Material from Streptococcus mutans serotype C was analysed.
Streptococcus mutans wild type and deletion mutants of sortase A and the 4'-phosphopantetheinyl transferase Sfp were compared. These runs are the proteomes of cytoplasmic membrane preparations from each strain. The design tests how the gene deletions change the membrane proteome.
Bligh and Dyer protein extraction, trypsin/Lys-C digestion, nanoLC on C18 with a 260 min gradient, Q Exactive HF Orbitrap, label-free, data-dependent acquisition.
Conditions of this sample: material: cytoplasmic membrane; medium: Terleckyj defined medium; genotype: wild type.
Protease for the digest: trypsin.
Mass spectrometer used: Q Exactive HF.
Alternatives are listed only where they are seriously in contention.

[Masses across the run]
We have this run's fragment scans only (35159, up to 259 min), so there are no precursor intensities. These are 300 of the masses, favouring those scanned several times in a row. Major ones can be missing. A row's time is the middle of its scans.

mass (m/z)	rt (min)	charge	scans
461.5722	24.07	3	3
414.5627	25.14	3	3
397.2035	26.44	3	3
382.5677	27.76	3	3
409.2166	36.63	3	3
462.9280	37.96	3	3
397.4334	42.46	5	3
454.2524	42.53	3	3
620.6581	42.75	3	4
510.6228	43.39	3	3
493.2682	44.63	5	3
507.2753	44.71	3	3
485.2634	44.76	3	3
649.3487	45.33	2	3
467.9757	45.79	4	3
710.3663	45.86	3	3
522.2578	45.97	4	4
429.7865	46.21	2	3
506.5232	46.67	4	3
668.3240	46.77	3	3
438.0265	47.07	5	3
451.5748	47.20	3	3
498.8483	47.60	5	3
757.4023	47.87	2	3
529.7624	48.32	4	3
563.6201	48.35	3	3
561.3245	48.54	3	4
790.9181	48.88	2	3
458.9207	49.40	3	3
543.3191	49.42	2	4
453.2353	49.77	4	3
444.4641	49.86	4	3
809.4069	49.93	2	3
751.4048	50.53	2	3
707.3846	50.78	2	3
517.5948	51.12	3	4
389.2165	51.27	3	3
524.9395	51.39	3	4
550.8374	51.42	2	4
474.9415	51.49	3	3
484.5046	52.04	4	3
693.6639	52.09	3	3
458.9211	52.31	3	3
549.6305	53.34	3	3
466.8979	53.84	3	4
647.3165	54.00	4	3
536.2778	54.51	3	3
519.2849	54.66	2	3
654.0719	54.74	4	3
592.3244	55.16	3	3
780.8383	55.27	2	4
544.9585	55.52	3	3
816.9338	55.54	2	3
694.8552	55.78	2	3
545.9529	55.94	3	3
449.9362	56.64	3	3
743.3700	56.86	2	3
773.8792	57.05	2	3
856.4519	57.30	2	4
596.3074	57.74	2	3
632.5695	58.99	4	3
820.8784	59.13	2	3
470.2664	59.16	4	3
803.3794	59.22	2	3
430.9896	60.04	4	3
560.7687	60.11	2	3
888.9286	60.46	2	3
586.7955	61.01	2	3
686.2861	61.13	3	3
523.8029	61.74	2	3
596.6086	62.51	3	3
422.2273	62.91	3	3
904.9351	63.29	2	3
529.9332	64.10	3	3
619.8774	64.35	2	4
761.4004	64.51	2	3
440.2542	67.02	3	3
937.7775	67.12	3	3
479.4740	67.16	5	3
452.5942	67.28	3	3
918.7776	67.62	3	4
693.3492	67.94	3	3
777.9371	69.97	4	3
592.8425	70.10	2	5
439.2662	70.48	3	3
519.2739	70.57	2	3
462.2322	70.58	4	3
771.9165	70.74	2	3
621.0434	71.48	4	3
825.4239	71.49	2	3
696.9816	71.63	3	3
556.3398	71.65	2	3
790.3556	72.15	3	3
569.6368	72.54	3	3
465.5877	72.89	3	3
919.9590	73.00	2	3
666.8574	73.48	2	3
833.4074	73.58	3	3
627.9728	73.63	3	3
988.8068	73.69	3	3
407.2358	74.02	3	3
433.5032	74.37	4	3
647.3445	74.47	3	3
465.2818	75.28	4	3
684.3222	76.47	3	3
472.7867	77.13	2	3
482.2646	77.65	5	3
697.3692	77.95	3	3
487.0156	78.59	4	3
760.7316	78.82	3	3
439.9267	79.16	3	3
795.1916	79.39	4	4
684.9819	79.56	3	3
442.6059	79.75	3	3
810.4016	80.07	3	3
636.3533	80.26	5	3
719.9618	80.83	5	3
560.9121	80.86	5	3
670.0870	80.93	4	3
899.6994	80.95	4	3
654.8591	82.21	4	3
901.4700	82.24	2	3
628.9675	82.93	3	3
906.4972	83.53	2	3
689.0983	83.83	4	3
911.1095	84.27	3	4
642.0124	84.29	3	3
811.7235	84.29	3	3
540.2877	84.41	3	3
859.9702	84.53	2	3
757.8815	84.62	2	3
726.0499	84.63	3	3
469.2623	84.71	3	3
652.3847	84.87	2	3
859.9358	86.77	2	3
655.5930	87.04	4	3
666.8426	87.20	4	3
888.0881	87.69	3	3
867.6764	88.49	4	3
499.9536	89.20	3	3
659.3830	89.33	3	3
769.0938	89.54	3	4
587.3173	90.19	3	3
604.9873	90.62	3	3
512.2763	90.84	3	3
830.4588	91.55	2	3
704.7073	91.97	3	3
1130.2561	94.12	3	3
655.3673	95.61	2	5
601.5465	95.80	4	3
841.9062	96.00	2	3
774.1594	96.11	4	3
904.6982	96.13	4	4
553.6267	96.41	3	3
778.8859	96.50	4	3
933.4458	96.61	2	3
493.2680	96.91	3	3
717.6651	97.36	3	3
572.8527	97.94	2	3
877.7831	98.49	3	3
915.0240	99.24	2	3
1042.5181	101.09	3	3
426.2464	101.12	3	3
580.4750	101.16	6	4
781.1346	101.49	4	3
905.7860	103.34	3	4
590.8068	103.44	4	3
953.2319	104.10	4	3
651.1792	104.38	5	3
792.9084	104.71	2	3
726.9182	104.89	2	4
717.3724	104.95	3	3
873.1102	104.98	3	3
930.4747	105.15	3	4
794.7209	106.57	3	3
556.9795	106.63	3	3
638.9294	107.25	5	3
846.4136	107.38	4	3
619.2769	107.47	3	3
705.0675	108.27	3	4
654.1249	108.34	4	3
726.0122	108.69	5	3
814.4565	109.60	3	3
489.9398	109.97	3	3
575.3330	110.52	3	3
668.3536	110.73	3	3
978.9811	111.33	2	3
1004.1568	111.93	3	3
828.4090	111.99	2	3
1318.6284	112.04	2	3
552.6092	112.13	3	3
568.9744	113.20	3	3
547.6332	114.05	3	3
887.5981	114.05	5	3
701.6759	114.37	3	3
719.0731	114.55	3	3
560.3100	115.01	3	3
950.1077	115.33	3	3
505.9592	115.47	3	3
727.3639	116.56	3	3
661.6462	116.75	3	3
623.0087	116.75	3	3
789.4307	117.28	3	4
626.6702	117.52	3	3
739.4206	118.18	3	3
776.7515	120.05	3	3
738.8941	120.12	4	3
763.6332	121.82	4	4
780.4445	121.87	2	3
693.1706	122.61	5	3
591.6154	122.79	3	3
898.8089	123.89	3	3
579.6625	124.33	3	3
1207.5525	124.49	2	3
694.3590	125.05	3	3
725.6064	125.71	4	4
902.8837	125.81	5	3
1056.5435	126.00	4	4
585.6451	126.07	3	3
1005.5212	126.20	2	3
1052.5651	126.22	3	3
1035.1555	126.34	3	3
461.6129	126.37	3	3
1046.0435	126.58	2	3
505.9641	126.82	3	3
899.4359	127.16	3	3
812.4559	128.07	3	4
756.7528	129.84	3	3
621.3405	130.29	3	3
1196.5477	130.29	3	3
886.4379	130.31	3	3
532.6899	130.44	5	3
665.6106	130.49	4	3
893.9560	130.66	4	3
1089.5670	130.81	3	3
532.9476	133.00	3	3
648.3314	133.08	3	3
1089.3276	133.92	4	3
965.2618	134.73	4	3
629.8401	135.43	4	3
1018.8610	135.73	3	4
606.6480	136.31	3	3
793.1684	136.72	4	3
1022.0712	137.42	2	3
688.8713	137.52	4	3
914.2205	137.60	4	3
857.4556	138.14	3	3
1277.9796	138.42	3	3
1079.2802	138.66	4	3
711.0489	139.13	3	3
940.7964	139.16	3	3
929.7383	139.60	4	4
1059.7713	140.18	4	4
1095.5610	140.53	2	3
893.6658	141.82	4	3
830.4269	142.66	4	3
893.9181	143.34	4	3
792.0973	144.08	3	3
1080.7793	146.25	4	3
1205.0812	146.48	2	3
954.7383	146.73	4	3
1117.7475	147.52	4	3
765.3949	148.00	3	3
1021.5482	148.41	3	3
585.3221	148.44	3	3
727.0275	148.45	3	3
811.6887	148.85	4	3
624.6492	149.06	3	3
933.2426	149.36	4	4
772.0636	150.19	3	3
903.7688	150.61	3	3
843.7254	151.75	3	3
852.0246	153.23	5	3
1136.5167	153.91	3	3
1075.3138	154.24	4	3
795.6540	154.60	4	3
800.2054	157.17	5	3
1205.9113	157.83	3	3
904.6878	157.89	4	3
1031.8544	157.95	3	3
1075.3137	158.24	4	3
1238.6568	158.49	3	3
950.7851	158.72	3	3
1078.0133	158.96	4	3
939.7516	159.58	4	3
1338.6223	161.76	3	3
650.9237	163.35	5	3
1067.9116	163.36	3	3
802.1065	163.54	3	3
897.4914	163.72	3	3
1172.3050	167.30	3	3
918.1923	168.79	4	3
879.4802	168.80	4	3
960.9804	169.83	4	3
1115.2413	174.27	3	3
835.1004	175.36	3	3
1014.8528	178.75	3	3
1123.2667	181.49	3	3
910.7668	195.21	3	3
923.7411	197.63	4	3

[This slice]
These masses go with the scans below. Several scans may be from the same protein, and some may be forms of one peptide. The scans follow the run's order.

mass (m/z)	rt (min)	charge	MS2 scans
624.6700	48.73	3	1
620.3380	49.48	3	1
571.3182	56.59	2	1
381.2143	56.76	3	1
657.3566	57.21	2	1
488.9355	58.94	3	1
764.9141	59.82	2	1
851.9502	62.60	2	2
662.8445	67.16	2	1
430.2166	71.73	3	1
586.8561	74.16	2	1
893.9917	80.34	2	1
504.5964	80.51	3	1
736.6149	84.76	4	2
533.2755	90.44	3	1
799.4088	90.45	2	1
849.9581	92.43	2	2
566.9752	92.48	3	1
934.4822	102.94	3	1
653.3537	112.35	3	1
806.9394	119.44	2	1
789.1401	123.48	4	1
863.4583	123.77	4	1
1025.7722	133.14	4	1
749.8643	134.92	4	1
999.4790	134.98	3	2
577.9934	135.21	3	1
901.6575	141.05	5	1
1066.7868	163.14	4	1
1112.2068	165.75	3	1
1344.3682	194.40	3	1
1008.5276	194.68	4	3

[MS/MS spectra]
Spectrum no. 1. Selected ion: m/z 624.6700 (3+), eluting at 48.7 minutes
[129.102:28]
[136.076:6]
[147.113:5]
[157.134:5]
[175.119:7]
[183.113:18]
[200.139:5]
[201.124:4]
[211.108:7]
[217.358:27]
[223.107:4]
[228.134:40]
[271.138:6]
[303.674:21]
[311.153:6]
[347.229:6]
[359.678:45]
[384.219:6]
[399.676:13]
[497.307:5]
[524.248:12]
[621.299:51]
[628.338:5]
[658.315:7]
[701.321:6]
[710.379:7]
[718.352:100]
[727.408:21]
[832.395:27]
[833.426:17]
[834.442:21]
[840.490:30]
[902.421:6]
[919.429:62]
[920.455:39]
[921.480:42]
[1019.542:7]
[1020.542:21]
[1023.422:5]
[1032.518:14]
Explained peaks:
- 136.076: Y immonium
- 175.119: y1
- 183.113: internal IS-H2O
- 200.139: internal IN-CO
- 201.124: internal IS
- 228.134: internal IN
- 271.138: internal NGV
- 311.153: y5²⁺
- 359.678: y6²⁺
- 524.248: y4
- 621.299: y5
- 628.338: b6
- 701.321: y6-NH3
- 710.379: b7-NH3
- 718.352: y6
- 727.408: b7
- 832.395: y7
- 840.490: b8
- 919.429: y8
- 1032.518: y9
Match: TNKINGVLISNPPYGER - confident, 99%
From: THUMP domain-containing protein (SMU_472, Q8DVL0)

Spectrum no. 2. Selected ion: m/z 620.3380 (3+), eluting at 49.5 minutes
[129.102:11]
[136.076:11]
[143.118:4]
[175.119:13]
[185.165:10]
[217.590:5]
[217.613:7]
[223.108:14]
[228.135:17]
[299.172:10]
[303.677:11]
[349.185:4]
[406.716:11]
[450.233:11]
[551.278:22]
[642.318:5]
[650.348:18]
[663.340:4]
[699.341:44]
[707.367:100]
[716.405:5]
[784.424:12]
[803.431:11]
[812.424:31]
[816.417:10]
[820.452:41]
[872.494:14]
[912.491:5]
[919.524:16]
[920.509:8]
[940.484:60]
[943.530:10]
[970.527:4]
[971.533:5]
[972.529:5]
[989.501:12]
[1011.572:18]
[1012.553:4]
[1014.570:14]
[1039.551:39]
Explained peaks:
- 175.119: y1
- 228.135: internal VQ
- 299.172: internal GLQ
- 349.185: y3
- 406.716: b7²⁺
- 450.233: y4
- 551.278: y5
- 642.318: b5
- 650.348: y6
- 699.341: b6
- 707.367: y7
- 803.431: y8-NH3
- 812.424: b7
- 820.452: y8
- 912.491: a8
- 919.524: y9
- 940.484: b8
- 1039.551: b9
Match: RVQEEGLQVIGVTTSSR - confident, 99%
From: Ribose-5-phosphate isomerase A (rpiA, Q8DTT9)

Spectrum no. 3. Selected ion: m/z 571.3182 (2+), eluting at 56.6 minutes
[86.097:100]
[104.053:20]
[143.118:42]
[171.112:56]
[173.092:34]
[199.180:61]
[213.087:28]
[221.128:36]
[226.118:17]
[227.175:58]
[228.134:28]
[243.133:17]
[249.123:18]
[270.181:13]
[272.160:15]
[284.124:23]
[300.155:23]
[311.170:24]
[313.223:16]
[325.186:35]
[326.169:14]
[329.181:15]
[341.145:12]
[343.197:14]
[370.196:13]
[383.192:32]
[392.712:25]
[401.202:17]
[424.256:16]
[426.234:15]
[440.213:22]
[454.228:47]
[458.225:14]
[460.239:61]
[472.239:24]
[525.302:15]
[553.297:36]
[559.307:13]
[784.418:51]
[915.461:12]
Explained peaks:
- 86.097: L/I immonium
- 104.053: M immonium
- 199.180: a2
- 227.175: b2
- 325.186: internal PQV
- 392.712: y7²⁺
- 426.234: internal QVPT
- 460.239: y4
- 559.307: y5
- 784.418: y7
- 915.461: y8
Match: LLMPQVPTDK - fairly confident, 90%
From: Branched-chain-amino-acid aminotransferase (IGS65_002285, A0AAX1K3V3)

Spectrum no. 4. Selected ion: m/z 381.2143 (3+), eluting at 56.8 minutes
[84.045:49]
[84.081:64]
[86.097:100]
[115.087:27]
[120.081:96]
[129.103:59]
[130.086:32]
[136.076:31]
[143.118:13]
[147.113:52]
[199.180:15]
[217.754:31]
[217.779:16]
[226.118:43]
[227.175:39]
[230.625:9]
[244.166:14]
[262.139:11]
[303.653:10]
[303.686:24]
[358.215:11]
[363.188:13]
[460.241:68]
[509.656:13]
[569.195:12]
Explained peaks:
- 84.045: Q-NH3 immonium
- 84.081: K-NH3 immonium
- 86.097: L/I immonium
- 129.103: y1-H2O
- 130.086: y1-NH3
- 147.113: y1
- 199.180: a2
- 226.118: internal PQ
- 227.175: b2
- 230.625: y4²⁺
- 262.139: y2
- 358.215: b3
- 363.188: y3
- 460.241: y4
Match: LLMPQVPTDK - confident, 99%
From: Branched-chain-amino-acid aminotransferase (IGS65_002285, A0AAX1K3V3)

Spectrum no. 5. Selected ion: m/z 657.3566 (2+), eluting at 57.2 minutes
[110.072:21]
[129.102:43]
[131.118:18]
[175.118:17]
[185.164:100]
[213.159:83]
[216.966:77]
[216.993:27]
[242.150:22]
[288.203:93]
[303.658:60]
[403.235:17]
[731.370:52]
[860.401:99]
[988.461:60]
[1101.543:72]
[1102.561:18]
Explained peaks:
- 175.118: y1
- 185.164: a2
- 213.159: b2
- 242.150: internal LQ
- 288.203: y2
- 403.235: y3
- 731.370: y6
- 860.401: y7
- 988.461: y8
- 1101.543: y9
Match: IVLQENVDDLR - confident, 99%
From: ABC transporter ATP-binding protein (IGS65_002335, A0AAX1K3Q0)

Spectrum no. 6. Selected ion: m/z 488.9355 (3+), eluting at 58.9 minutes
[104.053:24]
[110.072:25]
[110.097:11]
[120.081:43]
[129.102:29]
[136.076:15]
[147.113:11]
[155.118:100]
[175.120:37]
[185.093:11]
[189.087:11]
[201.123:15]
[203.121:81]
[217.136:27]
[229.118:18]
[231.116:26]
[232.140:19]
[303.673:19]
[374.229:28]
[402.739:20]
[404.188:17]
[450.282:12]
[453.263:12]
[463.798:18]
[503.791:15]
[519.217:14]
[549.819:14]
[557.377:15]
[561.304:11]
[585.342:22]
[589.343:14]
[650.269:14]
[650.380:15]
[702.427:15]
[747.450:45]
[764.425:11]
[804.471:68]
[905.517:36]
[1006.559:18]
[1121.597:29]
Explained peaks:
- 104.053: M immonium
- 120.081: F immonium
- 175.120: y1
- 185.093: internal PS
- 201.123: internal SL
- 203.121: a2
- 229.118: internal ID
- 231.116: b2
- 374.229: y6²⁺
- 402.739: y7²⁺
- 450.282: y3
- 453.263: y8²⁺
- 503.791: y9²⁺
- 561.304: y10²⁺
- 747.450: y6
- 804.471: y7
- 905.517: y8
- 1006.559: y9
- 1121.597: y10
Match: VMIDTTGPSLFKR - confident, 99%
From: THUMP domain-containing protein (SMU_472, Q8DVL0)

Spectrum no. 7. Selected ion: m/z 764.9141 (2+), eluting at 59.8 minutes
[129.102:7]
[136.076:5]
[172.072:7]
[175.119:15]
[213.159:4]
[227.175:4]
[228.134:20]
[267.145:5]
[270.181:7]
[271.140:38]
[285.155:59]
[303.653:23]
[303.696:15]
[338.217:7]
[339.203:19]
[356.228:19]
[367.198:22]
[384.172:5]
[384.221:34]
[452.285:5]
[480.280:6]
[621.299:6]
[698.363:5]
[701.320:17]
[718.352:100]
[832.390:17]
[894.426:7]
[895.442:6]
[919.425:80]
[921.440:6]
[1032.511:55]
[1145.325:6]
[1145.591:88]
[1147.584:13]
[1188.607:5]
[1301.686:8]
Relative to scan 1, the neutral mass is about 343.17 Da lighter. Shared peaks include that scan's y1, y5, y6, y7, y8 and y9. Shifted by that mass: scan 1's b6 to 285.155 (b3 here).
Explained peaks:
- 136.076: Y immonium
- 172.072: internal NG
- 175.119: y1
- 213.159: internal VL
- 227.175: internal LI
- 228.134: b2
- 267.145: b3-H2O
- 270.181: internal GVL
- 271.140: internal NGV
- 285.155: b3
- 356.228: a4
- 367.198: b4-NH3
- 384.221: b4
- 480.280: b5-NH3
- 621.299: y5
- 701.320: y6-NH3
- 718.352: y6
- 832.390: y7
- 919.425: y8
- 1032.511: y9
- 1145.591: y10
- 1301.686: y12
Match: INGVLISNPPYGER - fairly confident, 90%
From: THUMP domain-containing protein (SMU_472, Q8DVL0)

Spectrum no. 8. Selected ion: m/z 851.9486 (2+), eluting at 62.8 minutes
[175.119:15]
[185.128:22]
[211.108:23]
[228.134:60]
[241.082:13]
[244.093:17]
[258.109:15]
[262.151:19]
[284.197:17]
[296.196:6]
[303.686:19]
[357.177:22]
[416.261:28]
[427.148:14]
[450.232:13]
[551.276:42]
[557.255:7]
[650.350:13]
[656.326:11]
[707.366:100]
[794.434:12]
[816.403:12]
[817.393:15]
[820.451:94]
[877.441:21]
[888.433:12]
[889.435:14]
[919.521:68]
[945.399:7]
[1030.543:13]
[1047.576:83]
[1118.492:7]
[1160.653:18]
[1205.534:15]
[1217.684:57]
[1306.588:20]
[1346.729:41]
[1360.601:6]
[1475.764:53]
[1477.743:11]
Relative to scan 2, the neutral mass is about 156.11 Da lighter. Recurring here: that scan's y1, y4, y5, y6, y7, y8 and y9. Moved by the same mass: scan 2's b7 to 656.326 (b6 here).
Explained peaks:
- 175.119: y1
- 211.108: b2-NH3
- 228.134: b2
- 258.109: internal QE
- 262.151: y2
- 357.177: b3
- 450.232: y4
- 551.276: y5
- 650.350: y6
- 656.326: b6
- 707.366: y7
- 820.451: y8
- 919.521: y9
- 1030.543: y10-NH3
- 1047.576: y10
- 1160.653: y11
- 1217.684: y12
- 1346.729: y13
- 1475.764: y14
Match: VQEEGLQVIGVTTSSR - confident, 99%
From: Ribose-5-phosphate isomerase A (rpiA, Q8DTT9)

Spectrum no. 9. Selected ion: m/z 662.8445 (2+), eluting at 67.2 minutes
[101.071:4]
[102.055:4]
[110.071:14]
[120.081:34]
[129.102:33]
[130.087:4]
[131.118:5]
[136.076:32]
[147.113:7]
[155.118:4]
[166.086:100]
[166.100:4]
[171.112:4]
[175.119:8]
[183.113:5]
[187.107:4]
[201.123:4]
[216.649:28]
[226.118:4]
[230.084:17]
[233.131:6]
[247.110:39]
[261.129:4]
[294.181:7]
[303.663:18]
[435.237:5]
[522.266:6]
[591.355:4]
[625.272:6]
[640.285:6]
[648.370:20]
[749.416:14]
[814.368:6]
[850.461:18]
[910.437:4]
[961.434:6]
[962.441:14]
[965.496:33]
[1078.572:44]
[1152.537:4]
Explained peaks:
- 120.081: F immonium
- 129.102: y1-H2O
- 130.087: y1-NH3
- 147.113: y1
- 183.113: b2-CH4SO
- 247.110: b2
- 294.181: y2
- 591.355: y5
- 648.370: y6
- 749.416: y7
- 850.461: y8
- 965.496: y9
- 1078.572: y10
Match: VM(+15.99)IDTTGPSLFK - confident, 99%
From: THUMP domain-containing protein (SMU_472, Q8DVL0)
Probably co-isolated: KYYPETQIFYESPYR (3+), giving y1 175.119, y3 435.237, y4 522.266, y6 814.368, y7 961.434

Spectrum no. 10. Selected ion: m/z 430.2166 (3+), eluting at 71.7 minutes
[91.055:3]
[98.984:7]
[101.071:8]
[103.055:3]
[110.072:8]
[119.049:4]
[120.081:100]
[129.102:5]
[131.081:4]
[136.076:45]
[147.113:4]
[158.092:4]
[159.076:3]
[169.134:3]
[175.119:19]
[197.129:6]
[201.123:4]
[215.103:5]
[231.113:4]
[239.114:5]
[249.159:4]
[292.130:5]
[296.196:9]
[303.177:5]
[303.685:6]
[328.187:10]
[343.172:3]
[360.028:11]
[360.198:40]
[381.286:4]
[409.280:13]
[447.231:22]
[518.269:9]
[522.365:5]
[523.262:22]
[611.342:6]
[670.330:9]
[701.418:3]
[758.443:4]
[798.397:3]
Explained peaks:
- 101.071: Q immonium
- 120.081: F immonium
- 136.076: Y immonium
- 158.092: y1-NH3
- 175.119: y1
- 215.103: b2
- 292.130: internal YQ
- 303.177: y2
- 328.187: b3
- 343.172: y3-NH3
- 360.198: y3
- 523.262: y4
- 670.330: y5
Match: VDLYQFYGQR - confident, 99%
From: THUMP domain-containing protein (SMU_472, Q8DVL0)
Probably co-isolated: LPVVIFTASGGAR (3+), giving b4 409.280, y5 447.231, y6 518.269, b5 522.365

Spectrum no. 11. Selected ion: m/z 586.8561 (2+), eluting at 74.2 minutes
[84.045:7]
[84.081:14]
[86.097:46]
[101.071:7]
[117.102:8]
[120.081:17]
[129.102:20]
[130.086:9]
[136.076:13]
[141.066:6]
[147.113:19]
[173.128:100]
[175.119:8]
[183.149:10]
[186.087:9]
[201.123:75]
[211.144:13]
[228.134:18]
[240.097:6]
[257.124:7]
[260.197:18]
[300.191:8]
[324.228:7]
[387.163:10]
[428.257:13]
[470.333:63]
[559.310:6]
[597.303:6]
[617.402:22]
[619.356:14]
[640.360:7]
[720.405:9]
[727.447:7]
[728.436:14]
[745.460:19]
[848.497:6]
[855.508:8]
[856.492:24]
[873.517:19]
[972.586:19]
Explained peaks:
- 84.045: Q-NH3 immonium
- 84.081: K-NH3 immonium
- 86.097: L/I immonium
- 101.071: Q immonium
- 120.081: F immonium
- 129.102: y1-H2O
- 130.086: y1-NH3
- 147.113: y1
- 173.128: a2
- 183.149: internal PI-CO
- 201.123: b2
- 211.144: internal PI
- 228.134: internal VQ
- 257.124: internal QQ
- 260.197: y2
- 300.191: b3
- 324.228: internal PII
- 470.333: y4
- 617.402: y5
- 728.436: y6-NH3
- 745.460: y6
- 856.492: y7-NH3
- 873.517: y7
- 972.586: y8
Match: SLVQQFPIIK - confident, 99%
From: PTS system sucrose-specific EIIBCA component (scrA, P12655)

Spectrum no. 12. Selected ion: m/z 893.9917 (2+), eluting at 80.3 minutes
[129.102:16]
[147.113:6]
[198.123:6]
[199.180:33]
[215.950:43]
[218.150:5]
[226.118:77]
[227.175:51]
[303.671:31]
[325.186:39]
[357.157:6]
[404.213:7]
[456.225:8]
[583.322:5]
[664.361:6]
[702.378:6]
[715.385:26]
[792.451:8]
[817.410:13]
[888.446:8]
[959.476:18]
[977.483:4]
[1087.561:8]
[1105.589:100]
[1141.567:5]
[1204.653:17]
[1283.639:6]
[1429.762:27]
Against scan 3, this peptide measures about 645.35 Da heavier. Recurring here: that scan's b2. Moved by the same mass, divided by the ion's charge: scan 3's y4 to 1105.589 (y10 here), y5 to 1204.653 (y11 here), y7 to 1429.762 (y13 here), y7²⁺ to 715.385 (y13²⁺ here).
Explained peaks:
- 129.102: y1-H2O
- 147.113: y1
- 198.123: internal PQ-CO
- 199.180: a2
- 218.150: y2
- 226.118: internal PQ
- 227.175: b2
- 325.186: internal PQV
- 357.157: internal MPQ
- 404.213: y4
- 456.225: internal MPQV
- 583.322: b5
- 664.361: y6
- 702.378: internal PTDKFI
- 715.385: y13²⁺
- 792.451: y7
- 1105.589: y10
- 1204.653: y11
- 1429.762: y13
Match: LLMPQVPTDKFIDAAK - confident, 99%
From: Branched-chain-amino-acid aminotransferase (IGS65_002285, A0AAX1K3V3)

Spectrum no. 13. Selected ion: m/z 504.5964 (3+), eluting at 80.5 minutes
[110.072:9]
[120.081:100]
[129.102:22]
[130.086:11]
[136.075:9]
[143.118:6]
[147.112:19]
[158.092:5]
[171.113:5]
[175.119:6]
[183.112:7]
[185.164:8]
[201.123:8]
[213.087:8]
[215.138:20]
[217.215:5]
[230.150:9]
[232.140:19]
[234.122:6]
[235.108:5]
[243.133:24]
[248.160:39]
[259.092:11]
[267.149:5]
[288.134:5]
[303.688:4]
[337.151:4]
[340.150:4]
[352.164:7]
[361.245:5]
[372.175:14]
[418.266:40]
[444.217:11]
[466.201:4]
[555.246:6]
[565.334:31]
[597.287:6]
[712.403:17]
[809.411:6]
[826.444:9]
Explained peaks:
- 120.081: F immonium
- 129.102: y1-H2O
- 130.086: y1-NH3
- 143.118: internal GI-CO
- 147.112: y1
- 171.113: internal GI
- 201.123: y4-NH3²⁺
- 215.138: a2
- 230.150: y2-H2O
- 243.133: b2
- 248.160: y2
- 259.092: internal EE
- 352.164: internal FFG
- 361.245: y3
- 372.175: b3
- 418.266: y4
- 565.334: y5
- 597.287: b6-H2O
- 712.403: y6
- 809.411: y7-NH3
- 826.444: y7
Match: IEEVGSANFFGITK - confident, 99%
From: Branched-chain-amino-acid aminotransferase (IGS65_002285, A0AAX1K3V3)

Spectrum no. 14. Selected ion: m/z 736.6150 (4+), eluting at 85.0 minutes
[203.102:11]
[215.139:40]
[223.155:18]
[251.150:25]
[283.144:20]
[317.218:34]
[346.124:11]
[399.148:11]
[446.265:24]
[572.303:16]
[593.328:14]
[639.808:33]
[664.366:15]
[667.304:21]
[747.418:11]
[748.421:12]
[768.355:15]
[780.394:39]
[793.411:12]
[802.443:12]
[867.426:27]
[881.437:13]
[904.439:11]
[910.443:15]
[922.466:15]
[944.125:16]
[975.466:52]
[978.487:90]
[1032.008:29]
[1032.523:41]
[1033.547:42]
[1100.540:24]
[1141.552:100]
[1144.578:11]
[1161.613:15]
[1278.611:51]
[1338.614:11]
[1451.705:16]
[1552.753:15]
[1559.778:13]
Explained peaks:
- 215.139: b2
- 223.155: internal LH-CO
- 251.150: internal LH
- 317.218: y3
- 346.124: internal TED
- 446.265: y4
- 593.328: y5
- 639.808: y11²⁺
- 664.366: y6
- 780.394: y14²⁺
- 793.411: y7
- 867.426: y16²⁺
- 881.437: b8
- 904.439: y8-NH3
- 910.443: y25³⁺
- 944.125: y26³⁺
- 975.466: y18²⁺
- 978.487: y9
- 1032.008: y19²⁺
- 1100.540: y20²⁺
- 1141.552: y10
- 1278.611: y11
- 1552.753: b15
- 1559.778: y14
Match: LTEDATLHISESSPALHYGQEAFEGLK - confident, 99%
From: Branched-chain-amino-acid aminotransferase (IGS65_002285, A0AAX1K3V3)

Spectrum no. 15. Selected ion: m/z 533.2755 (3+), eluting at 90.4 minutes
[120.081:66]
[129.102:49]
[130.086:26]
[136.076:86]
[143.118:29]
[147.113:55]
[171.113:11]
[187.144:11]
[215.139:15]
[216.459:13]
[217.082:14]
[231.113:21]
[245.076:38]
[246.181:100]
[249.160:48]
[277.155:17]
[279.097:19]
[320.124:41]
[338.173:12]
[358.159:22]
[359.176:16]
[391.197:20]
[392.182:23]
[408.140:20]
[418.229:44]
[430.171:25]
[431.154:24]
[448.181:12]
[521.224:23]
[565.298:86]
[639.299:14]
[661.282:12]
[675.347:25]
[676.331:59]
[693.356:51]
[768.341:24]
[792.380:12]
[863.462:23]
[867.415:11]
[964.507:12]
Explained peaks:
- 120.081: F immonium
- 129.102: y1-H2O
- 130.086: y1-NH3
- 136.076: Y immonium
- 143.118: internal GI-CO
- 147.113: y1
- 171.113: internal GI
- 187.144: internal LT-CO
- 215.139: internal LT
- 217.082: internal DE-CO
- 245.076: internal DE
- 246.181: y2
- 249.160: a2
- 277.155: b2
- 279.097: internal YD
- 320.124: internal FGD
- 338.173: y6-H2O²⁺
- 358.159: internal DEL
- 392.182: b3
- 408.140: internal YDE
- 418.229: y4
- 448.181: internal QFGD
- 521.224: b4
- 565.298: y5
- 675.347: y6-H2O
- 676.331: y6-NH3
- 693.356: y6
- 792.380: b7
- 863.462: y8
- 964.507: y9
Match: LYDELTGIQFGDVK - confident, 99%
From: Branched-chain-amino-acid aminotransferase (IGS65_002285, A0AAX1K3V3)

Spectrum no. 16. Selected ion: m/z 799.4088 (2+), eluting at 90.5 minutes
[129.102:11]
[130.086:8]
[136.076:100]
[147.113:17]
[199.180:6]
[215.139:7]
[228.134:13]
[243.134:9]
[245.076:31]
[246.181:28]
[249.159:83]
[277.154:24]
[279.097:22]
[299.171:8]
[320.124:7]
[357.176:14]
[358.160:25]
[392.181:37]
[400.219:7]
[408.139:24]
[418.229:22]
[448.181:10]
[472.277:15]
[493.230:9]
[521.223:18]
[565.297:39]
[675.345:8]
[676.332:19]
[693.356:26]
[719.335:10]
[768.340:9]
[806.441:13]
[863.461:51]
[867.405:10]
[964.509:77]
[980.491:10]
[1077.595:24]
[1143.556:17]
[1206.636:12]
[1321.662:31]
Same neutral mass as scan 15, in a different charge state and at about the same time. Shared peaks include that scan's b4, y1, y2, y4, y5, y6, y8 and y9.
Explained peaks:
- 129.102: y1-H2O
- 130.086: y1-NH3
- 136.076: Y immonium
- 147.113: y1
- 215.139: internal LT
- 243.134: internal EL
- 245.076: internal DE
- 246.181: y2
- 249.159: a2
- 277.154: b2
- 279.097: internal YD
- 299.171: internal GIQ
- 320.124: internal FGD
- 358.160: internal DEL
- 392.181: b3
- 400.219: y4-H2O
- 408.139: internal YDE
- 418.229: y4
- 448.181: internal QFGD
- 493.230: a4
- 521.223: b4
- 565.297: y5
- 675.345: y6-H2O
- 676.332: y6-NH3
- 693.356: y6
- 806.441: y7
- 863.461: y8
- 964.509: y9
- 1077.595: y10
- 1206.636: y11
- 1321.662: y12
Match: LYDELTGIQFGDVK - confident, 99%
From: Branched-chain-amino-acid aminotransferase (IGS65_002285, A0AAX1K3V3)
Probably co-isolated: LNEVYLVESEFEK (2+), giving b2 228.134, b3 357.176, y6 768.340, y7 867.405, y8 980.491, y9 1143.556

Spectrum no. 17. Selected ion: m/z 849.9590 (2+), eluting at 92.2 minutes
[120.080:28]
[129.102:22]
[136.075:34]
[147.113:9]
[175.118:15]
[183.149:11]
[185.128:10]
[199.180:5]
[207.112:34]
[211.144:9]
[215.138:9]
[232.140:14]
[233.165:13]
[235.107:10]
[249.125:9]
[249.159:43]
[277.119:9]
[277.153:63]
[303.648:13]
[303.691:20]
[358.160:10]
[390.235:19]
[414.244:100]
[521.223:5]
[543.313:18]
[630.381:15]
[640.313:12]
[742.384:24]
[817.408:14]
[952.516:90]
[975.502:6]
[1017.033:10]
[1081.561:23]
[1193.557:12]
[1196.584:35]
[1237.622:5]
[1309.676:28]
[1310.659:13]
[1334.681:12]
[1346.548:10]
Explained peaks:
- 136.075: Y immonium
- 175.118: y1
- 183.149: internal PI-CO
- 211.144: internal PI
- 249.159: a2
- 277.153: b2
- 358.160: internal LDE
- 390.235: b3
- 414.244: y4
- 742.384: y8
- 952.516: y10
- 1081.561: y11
- 1196.584: y12
- 1309.676: y13
Match: LYILDEPIGGVDPAAR - confident, 99%
From: ABC transporter ATP-binding protein (IGS65_002335, A0AAX1K3Q0)

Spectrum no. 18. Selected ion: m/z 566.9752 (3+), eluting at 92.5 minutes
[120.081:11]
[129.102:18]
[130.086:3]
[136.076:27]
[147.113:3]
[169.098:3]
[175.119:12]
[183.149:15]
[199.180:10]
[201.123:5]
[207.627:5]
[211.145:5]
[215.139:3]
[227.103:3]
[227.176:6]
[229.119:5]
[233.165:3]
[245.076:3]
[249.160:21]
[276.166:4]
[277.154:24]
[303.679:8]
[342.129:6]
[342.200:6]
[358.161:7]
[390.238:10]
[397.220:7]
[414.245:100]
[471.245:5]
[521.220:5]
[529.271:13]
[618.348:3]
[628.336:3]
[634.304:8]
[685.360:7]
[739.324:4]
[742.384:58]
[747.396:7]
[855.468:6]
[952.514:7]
Same neutral mass as scan 17, at another charge and at about the same time. Shared peaks include that scan's b2, b3, y1, y4, y8 and y10.
Explained peaks:
- 136.076: Y immonium
- 169.098: internal PA
- 175.119: y1
- 183.149: internal PI-CO
- 199.180: internal IL-CO
- 201.123: internal LD-CO
- 207.627: y4²⁺
- 211.145: internal PI
- 227.103: internal EP
- 227.176: internal IL
- 229.119: internal LD
- 245.076: internal DE
- 249.160: a2
- 277.154: b2
- 342.129: internal DEP
- 342.200: internal ILD
- 358.161: internal LDE
- 390.238: b3
- 397.220: y4-NH3
- 414.245: y4
- 471.245: internal ILDE
- 529.271: y5
- 618.348: b5
- 628.336: y6
- 685.360: y7
- 742.384: y8
- 747.396: b6
- 855.468: y9
- 952.514: y10
Match: LYILDEPIGGVDPAAR - confident, 99%
From: ABC transporter ATP-binding protein (IGS65_002335, A0AAX1K3Q0)

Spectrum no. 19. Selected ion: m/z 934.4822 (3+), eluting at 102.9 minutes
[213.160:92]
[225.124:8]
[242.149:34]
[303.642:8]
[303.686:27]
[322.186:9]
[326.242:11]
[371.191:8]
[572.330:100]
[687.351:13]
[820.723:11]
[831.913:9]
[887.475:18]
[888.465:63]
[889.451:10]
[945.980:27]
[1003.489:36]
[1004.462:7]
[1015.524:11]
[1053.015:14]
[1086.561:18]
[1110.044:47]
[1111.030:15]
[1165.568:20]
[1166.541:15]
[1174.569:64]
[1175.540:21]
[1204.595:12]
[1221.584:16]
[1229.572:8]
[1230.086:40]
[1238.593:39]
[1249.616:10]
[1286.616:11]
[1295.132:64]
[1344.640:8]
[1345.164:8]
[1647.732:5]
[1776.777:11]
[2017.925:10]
Explained peaks:
- 213.160: b2
- 242.149: internal LQ
- 322.186: y2
- 326.242: b3
- 371.191: internal LQE
- 572.330: y4
- 687.351: y5
- 831.913: y13²⁺
- 887.475: y7
- 888.465: y14²⁺
- 945.980: y15²⁺
- 1003.489: y16²⁺
- 1015.524: y8
- 1053.015: y17²⁺
- 1086.561: y9
- 1110.044: y18²⁺
- 1165.568: y19-H2O²⁺
- 1174.569: y19²⁺
- 1229.572: y20-H2O²⁺
- 1230.086: y20-NH3²⁺
- 1238.593: y20²⁺
- 1249.616: y10
- 1286.616: y21-NH3²⁺
- 1295.132: y21²⁺
Match: IVLQENVDDLREQYAQSIDHIFR - confident, 99%
From: ABC transporter ATP-binding protein (IGS65_002335, A0AAX1K3Q0)

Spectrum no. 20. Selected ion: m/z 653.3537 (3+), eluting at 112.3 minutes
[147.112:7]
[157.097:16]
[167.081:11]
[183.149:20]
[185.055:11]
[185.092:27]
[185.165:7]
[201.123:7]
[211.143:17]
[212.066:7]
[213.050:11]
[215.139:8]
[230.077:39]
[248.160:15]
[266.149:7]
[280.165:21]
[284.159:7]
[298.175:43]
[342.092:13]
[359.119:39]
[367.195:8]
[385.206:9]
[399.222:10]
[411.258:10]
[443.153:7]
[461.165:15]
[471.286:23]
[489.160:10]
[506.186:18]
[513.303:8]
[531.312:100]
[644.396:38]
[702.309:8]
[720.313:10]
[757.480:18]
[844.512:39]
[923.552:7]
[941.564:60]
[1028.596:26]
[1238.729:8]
Explained peaks:
- 147.112: y1
- 157.097: internal SP-CO
- 167.081: internal SP-H2O
- 183.149: internal PL-CO
- 185.092: internal SP
- 201.123: internal LS
- 211.143: internal PL
- 212.066: b2-H2O
- 213.050: b2-NH3
- 215.139: internal IT
- 230.077: b2
- 248.160: y2
- 266.149: internal PSV-H2O
- 280.165: internal PLS-H2O
- 284.159: internal PSV
- 298.175: internal PLS
- 342.092: b3-NH3
- 359.119: b3
- 385.206: internal LSPS
- 399.222: internal TPLS
- 411.258: internal PSIL
- 471.286: y9²⁺
- 489.160: b4-NH3
- 506.186: b4
- 513.303: y5-H2O
- 531.312: y5
- 644.396: y6
- 702.309: b6-H2O
- 720.313: b6
- 757.480: y7
- 844.512: y8
- 923.552: y9-H2O
- 941.564: y9
- 1028.596: y10
- 1238.729: y12
Match: DNEFITPLSPSILPSVTK - confident, 99%
From: Branched-chain-amino-acid aminotransferase (IGS65_002285, A0AAX1K3V3)

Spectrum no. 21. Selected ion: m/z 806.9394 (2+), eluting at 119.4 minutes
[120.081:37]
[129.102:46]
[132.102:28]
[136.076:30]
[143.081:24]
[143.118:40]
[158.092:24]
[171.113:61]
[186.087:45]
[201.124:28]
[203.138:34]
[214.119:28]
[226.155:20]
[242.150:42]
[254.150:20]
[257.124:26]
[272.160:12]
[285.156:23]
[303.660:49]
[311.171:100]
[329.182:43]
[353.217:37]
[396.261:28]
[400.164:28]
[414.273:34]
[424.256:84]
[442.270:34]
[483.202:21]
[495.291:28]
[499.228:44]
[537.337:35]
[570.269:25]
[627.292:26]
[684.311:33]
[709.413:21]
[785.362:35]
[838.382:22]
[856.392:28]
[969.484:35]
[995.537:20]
Explained peaks: none made
Match: not identified

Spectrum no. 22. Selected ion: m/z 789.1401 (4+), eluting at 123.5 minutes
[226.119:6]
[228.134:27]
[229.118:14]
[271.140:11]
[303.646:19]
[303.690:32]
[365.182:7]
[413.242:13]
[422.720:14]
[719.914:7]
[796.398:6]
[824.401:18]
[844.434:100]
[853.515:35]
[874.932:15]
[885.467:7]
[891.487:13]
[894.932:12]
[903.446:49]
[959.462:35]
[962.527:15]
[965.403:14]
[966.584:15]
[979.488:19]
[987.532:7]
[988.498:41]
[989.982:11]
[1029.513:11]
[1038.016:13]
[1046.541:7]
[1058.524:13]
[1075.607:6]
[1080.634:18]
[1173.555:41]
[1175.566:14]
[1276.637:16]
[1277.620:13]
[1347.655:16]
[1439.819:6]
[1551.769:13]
Explained peaks:
- 228.134: internal GLG
- 271.140: b3
- 824.401: y14²⁺
- 874.932: y15²⁺
- 894.932: y16-NH3²⁺
- 903.446: y16²⁺
- 965.403: b9
- 979.488: y18-H2O²⁺
- 987.532: y8-H2O
- 988.498: y18²⁺
- 1029.513: y19-NH3²⁺
- 1038.016: y19²⁺
- 1347.655: b13
Match: AAQYVEDGMIVGLGTGSTAYYFVEEIGRR picked at isotope +1 - fairly confident, 90%
From: a variant or close relative of Ribose-5-phosphate isomerase A (rpiA, Q8DTT9)

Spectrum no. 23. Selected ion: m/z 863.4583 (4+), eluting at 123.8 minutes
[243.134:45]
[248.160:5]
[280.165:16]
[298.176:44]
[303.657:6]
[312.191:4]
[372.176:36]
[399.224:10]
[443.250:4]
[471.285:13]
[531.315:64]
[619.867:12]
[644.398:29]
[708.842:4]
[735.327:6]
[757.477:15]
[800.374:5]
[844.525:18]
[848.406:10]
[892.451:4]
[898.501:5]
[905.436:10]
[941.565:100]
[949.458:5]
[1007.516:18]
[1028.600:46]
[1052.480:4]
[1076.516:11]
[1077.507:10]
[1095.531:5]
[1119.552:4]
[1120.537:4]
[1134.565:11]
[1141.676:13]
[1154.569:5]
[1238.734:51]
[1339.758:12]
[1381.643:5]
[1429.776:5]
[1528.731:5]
Relative to scan 20, this peptide measures about 1492.76 Da heavier. Shared peaks include that scan's y5, y6, y7, y8, y9, y9²⁺, y10 and y12.
Explained peaks:
- 243.134: b2
- 248.160: y2
- 280.165: internal PLS-H2O
- 298.176: internal PLS
- 312.191: internal ITP
- 372.176: b3
- 399.224: internal TPLS
- 471.285: y9²⁺
- 531.315: y5
- 619.867: y12²⁺
- 644.398: y6
- 757.477: y7
- 800.374: b8
- 844.525: y8
- 941.565: y9
- 1028.600: y10
- 1076.516: b10-H2O
- 1077.507: b10-NH3
- 1141.676: y11
- 1238.734: y12
- 1339.758: y13
Match: IEEVGSANFFGITKDNEFITPLSPSILPSVTK - fairly confident, 90%
From: Branched-chain-amino-acid aminotransferase (IGS65_002285, A0AAX1K3V3)

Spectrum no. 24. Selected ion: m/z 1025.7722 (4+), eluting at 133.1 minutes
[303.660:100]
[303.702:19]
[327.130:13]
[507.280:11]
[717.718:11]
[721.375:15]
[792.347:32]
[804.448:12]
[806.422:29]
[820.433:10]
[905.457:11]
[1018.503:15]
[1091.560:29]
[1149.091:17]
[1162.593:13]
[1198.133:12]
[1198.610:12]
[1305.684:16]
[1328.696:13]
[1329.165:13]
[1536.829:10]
Explained peaks:
- 327.130: internal GPGD
- 792.347: b7
- 806.422: y7
- 1018.503: b9
- 1149.091: y20²⁺
- 1198.610: y21²⁺
- 1305.684: y12
- 1329.165: y23²⁺
Match: TDGQYQVIIGPGDVNFVYDEIIKQ(+0.98)TGLTEVSTDDLKK - doubtful, 25%; alternatively TDGQYQVIIGPGDVNFVYDEIIKQTGLTEVSTDDLKK picked at isotope +1 - doubtful, 25%; alternatively TDGQYQVIIGPGDVN(+0.98)FVYDEIIKQTGLTEVSTDDLKK - doubtful, 10%; alternatively something unlisted - tentative, 40%
From: PTS system sucrose-specific EIIBCA component (scrA, P12655), if the peptide is right

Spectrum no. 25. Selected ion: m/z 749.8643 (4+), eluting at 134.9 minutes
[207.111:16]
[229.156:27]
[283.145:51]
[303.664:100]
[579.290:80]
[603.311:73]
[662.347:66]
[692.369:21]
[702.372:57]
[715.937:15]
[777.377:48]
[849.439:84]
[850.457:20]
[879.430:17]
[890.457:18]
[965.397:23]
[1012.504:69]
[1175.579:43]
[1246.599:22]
Explained peaks:
- 603.311: y5
- 702.372: y6
- 849.439: y7
- 965.397: b9
- 1012.504: y8
- 1175.579: y9
- 1246.599: y10
Match: AAQYVEDGMIVGLGTGSTAYYFVEEIGR - fairly confident, 90%
From: a variant or close relative of Ribose-5-phosphate isomerase A (rpiA, Q8DTT9)

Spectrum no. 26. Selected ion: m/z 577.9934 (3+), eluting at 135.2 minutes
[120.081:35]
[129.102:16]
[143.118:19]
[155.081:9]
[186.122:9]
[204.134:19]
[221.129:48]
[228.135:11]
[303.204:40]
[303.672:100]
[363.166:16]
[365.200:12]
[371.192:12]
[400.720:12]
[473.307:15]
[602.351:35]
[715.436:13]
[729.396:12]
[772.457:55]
Explained peaks:
- 120.081: F immonium
- 129.102: y1-H2O
- 186.122: y2-H2O
- 204.134: y2
- 221.129: a2
- 228.135: internal NL
- 303.204: y3
- 363.166: b3
- 371.192: internal AGIE
- 473.307: y5
- 602.351: y6
- 715.436: y7
- 729.396: b7-H2O
- 772.457: y8
Match: TFNLVATAAAGIEAVVGK - fairly confident, 90%
From: THUMP domain-containing protein (SMU_472, Q8DVL0)

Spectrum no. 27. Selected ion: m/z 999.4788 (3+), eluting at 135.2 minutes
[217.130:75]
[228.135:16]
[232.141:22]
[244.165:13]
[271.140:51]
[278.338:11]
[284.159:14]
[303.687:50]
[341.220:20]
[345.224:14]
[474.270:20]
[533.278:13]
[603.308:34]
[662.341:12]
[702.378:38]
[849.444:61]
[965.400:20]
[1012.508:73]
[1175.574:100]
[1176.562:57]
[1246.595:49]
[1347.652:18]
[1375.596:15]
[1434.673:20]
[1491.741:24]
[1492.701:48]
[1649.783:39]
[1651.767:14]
The same neutral mass as scan 25, at another charge and at about the same time. The peaks in common include that scan's b9, y5, y6, y7, y8, y9 and y10.
Explained peaks:
- 228.135: internal GLG
- 232.141: y2
- 271.140: b3
- 345.224: y3
- 474.270: y4
- 533.278: b5
- 603.308: y5
- 702.378: y6
- 849.444: y7
- 965.400: b9
- 1012.508: y8
- 1175.574: y9
- 1246.595: y10
- 1347.652: b13
- 1434.673: y12
- 1649.783: b17
Match: AAQYVEDGMIVGLGTGSTAYYFVEEIGR - confident, 99%
From: a variant or close relative of Ribose-5-phosphate isomerase A (rpiA, Q8DTT9)

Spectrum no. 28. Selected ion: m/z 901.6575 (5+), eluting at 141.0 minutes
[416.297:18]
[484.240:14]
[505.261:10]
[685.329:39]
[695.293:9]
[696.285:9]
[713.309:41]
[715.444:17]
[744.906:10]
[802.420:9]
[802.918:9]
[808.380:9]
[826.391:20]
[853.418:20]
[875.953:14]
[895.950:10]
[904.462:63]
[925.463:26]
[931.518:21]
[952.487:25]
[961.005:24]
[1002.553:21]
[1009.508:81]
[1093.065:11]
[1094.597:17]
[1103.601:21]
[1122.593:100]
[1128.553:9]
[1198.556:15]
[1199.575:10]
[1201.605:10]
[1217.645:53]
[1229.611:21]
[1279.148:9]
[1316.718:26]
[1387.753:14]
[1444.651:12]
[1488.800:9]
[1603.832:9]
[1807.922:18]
Explained peaks:
- 416.297: y3
- 484.240: internal PGTID
- 505.261: b10²⁺
- 685.329: b6
- 715.444: y6
- 744.906: y14²⁺
- 802.420: y15²⁺
- 802.918: y15²⁺ isotope
- 853.418: b8
- 875.953: y16²⁺
- 895.950: y17-NH3²⁺
- 904.462: y17²⁺
- 931.518: y8
- 952.487: b9
- 961.005: y18²⁺
- 1002.553: y9
- 1009.508: b10
- 1093.065: y20²⁺
- 1094.597: a11
- 1103.601: y10
- 1122.593: b11
- 1217.645: y11
- 1229.611: y23²⁺
- 1279.148: y24²⁺
- 1316.718: y12
- 1387.753: y13
- 1488.800: y14
- 1603.832: y15
- 1807.922: y17
Match: LTEHGFPAVGLPGTIDNDIVGTDYTIGFDTAVNTATDALDKIR - fairly confident, 90%

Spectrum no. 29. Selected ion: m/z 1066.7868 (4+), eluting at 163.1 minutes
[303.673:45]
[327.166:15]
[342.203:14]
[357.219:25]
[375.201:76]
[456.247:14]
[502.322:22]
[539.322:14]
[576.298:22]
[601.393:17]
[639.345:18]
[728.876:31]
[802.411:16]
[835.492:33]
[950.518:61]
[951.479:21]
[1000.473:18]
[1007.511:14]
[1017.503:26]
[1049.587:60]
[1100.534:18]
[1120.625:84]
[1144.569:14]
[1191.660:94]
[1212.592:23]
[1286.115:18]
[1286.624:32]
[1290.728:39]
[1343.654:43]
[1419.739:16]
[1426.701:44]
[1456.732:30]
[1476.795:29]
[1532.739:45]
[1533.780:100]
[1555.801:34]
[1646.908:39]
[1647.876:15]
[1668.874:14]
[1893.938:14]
Explained peaks:
- 375.201: b3
- 576.298: y5
- 1007.511: y9
- 1144.569: y10
Match: NFIIDLDLGSIPDPIAFGNMLDHQVGVVEHGLFNGMVNR - tentative, 60%; alternatively something unlisted - tentative, 40%
From: Ribose-5-phosphate isomerase A (rpiA, Q8DTT9), if the peptide is right

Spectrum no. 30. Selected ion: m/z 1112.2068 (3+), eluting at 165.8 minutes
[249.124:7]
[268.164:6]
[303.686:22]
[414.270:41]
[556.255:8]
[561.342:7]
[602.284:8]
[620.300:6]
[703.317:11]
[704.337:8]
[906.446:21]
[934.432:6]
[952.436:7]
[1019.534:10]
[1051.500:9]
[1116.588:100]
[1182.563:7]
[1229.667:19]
Explained peaks:
- 249.124: b2
- 268.164: internal PLG
- 414.270: y4
- 556.255: internal PLGC(+57.02)Q
- 561.342: y5
- 602.284: b5-H2O
- 620.300: b5
- 703.317: internal PLGC(+57.02)QF
- 906.446: y8
- 934.432: b8-H2O
- 952.436: b8
- 1019.534: y9
- 1051.500: b9
- 1116.588: y10
- 1229.667: y11
Match: TFEELFQGVYALDWENYLPLGC(+57.02)QFPVAK - fairly confident, 90%
From: THUMP domain-containing protein (SMU_472, Q8DVL0)

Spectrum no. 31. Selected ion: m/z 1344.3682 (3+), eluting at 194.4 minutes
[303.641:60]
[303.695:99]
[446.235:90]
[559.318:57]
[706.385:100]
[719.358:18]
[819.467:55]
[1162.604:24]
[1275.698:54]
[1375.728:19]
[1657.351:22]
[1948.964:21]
Explained peaks:
- 446.235: y4
- 559.318: y5
- 706.385: y6
- 819.467: y7
- 1162.604: y10
- 1275.698: y11
Match: TIINNYSEDASVLISTHLISDIEQVLDEVIFINQGK - tentative, 60%; alternatively something unlisted - tentative, 40%
From: ABC transporter ATP-binding protein (IGS65_002335, A0AAX1K3Q0), if the peptide is right

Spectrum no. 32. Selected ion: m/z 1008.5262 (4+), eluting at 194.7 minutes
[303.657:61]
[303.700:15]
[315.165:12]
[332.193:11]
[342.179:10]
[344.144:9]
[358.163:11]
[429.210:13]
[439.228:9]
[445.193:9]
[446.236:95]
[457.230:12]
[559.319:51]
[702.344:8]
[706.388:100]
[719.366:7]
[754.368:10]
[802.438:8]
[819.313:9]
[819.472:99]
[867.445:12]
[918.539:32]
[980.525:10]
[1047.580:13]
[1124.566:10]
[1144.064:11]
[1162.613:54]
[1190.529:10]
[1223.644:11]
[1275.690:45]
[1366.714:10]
Explained peaks:
- 315.165: y3-NH3
- 332.193: y3
- 342.179: internal INN
- 344.144: internal DEV
- 358.163: internal DIE
- 429.210: y4-NH3
- 439.228: internal ISTH
- 445.193: internal SDIE
- 446.236: y4
- 457.230: internal VLDE
- 559.319: y5
- 702.344: b6-NH3
- 706.388: y6
- 719.366: b6
- 802.438: y7-NH3
- 819.472: y7
- 918.539: y8
- 1047.580: y9
- 1144.064: b21²⁺
- 1162.613: y10
- 1190.529: b11-H2O
- 1275.690: y11
Match: TIINNYSEDASVLISTHLISDIEQVLDEVIFINQGK - fairly confident, 90%
From: ABC transporter ATP-binding protein (IGS65_002335, A0AAX1K3Q0)

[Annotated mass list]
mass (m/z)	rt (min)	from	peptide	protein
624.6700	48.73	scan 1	TNKINGVLISNPPYGER	THUMP domain-containing protein (Q8DVL0)
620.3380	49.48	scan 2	RVQEEGLQVIGVTTSSR	rpiA
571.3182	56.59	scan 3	LLMPQVPTDK	Branched-chain-amino-acid aminotransferase (A0AAX1K3V3)
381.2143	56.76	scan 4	LLMPQVPTDK	Branched-chain-amino-acid aminotransferase (A0AAX1K3V3)
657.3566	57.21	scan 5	IVLQENVDDLR	ABC transporter ATP-binding protein (A0AAX1K3Q0)
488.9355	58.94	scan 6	VMIDTTGPSLFKR	THUMP domain-containing protein (Q8DVL0)
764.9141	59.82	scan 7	INGVLISNPPYGER	THUMP domain-containing protein (Q8DVL0)
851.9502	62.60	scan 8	VQEEGLQVIGVTTSSR	rpiA
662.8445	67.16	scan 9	VM(+15.99)IDTTGPSLFK	THUMP domain-containing protein (Q8DVL0)
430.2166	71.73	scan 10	VDLYQFYGQR	THUMP domain-containing protein (Q8DVL0)
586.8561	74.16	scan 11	SLVQQFPIIK	scrA
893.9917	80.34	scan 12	LLMPQVPTDKFIDAAK	Branched-chain-amino-acid aminotransferase (A0AAX1K3V3)
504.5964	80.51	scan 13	IEEVGSANFFGITK	Branched-chain-amino-acid aminotransferase (A0AAX1K3V3)
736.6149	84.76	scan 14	LTEDATLHISESSPALHYGQEAFEGLK	Branched-chain-amino-acid aminotransferase (A0AAX1K3V3)
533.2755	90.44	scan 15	LYDELTGIQFGDVK	Branched-chain-amino-acid aminotransferase (A0AAX1K3V3)
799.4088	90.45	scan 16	LYDELTGIQFGDVK	Branched-chain-amino-acid aminotransferase (A0AAX1K3V3)
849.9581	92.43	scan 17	LYILDEPIGGVDPAAR	ABC transporter ATP-binding protein (A0AAX1K3Q0)
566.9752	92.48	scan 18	LYILDEPIGGVDPAAR	ABC transporter ATP-binding protein (A0AAX1K3Q0)
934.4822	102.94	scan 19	IVLQENVDDLREQYAQSIDHIFR	ABC transporter ATP-binding protein (A0AAX1K3Q0)
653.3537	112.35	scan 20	DNEFITPLSPSILPSVTK	Branched-chain-amino-acid aminotransferase (A0AAX1K3V3)
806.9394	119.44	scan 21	unknown	-
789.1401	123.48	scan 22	AAQYVEDGMIVGLGTGSTAYYFVEEIGRR picked at isotope +1	a variant or close relative of rpiA
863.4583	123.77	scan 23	IEEVGSANFFGITKDNEFITPLSPSILPSVTK	Branched-chain-amino-acid aminotransferase (A0AAX1K3V3)
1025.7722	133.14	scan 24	TDGQYQVIIGPGDVNFVYDEIIKQ(+0.98)TGLTEVSTDDLKK (only a guess)	scrA, if the peptide is right
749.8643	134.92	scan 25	AAQYVEDGMIVGLGTGSTAYYFVEEIGR	a variant or close relative of rpiA
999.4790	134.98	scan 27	AAQYVEDGMIVGLGTGSTAYYFVEEIGR	a variant or close relative of rpiA
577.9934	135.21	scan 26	TFNLVATAAAGIEAVVGK	THUMP domain-containing protein (Q8DVL0)
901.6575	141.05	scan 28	LTEHGFPAVGLPGTIDNDIVGTDYTIGFDTAVNTATDALDKIR	-
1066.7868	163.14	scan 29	NFIIDLDLGSIPDPIAFGNMLDHQVGVVEHGLFNGMVNR (uncertain)	rpiA, if the peptide is right
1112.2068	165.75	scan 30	TFEELFQGVYALDWENYLPLGC(+57.02)QFPVAK	THUMP domain-containing protein (Q8DVL0)
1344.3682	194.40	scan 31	TIINNYSEDASVLISTHLISDIEQVLDEVIFINQGK (uncertain)	ABC transporter ATP-binding protein (A0AAX1K3Q0), if the peptide is right
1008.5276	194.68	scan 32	TIINNYSEDASVLISTHLISDIEQVLDEVIFINQGK	ABC transporter ATP-binding protein (A0AAX1K3Q0)

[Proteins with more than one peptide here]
- Scans 1, 6, 7, 9, 10, 26 and 30: 7 peptides of THUMP domain-containing protein (SMU_472, Q8DVL0). These scans cover residues 4-21, 70-97, 155-167, 297-313 and 369-378 of its 384 residues.
- Scans 2, 8, 22, 25 and 27: 4 peptides of Ribose-5-phosphate isomerase A (rpiA, Q8DTT9) or of its close relatives. Scan 29 may belong here too.
- Scans 3, 4, 12, 13, 14, 15, 16, 20 and 23: 7 peptides of Branched-chain-amino-acid aminotransferase (IGS65_002285, A0AAX1K3V3). These scans cover residues 35-61, 89-104, 218-249 and 317-330 of its 341 residues.
- Scans 5, 17, 18, 19 and 32: 4 peptides of ABC transporter ATP-binding protein (IGS65_002335, A0AAX1K3Q0). These scans cover residues 151-166 and 172-230 of its 235 residues. Scan 31 may belong here too.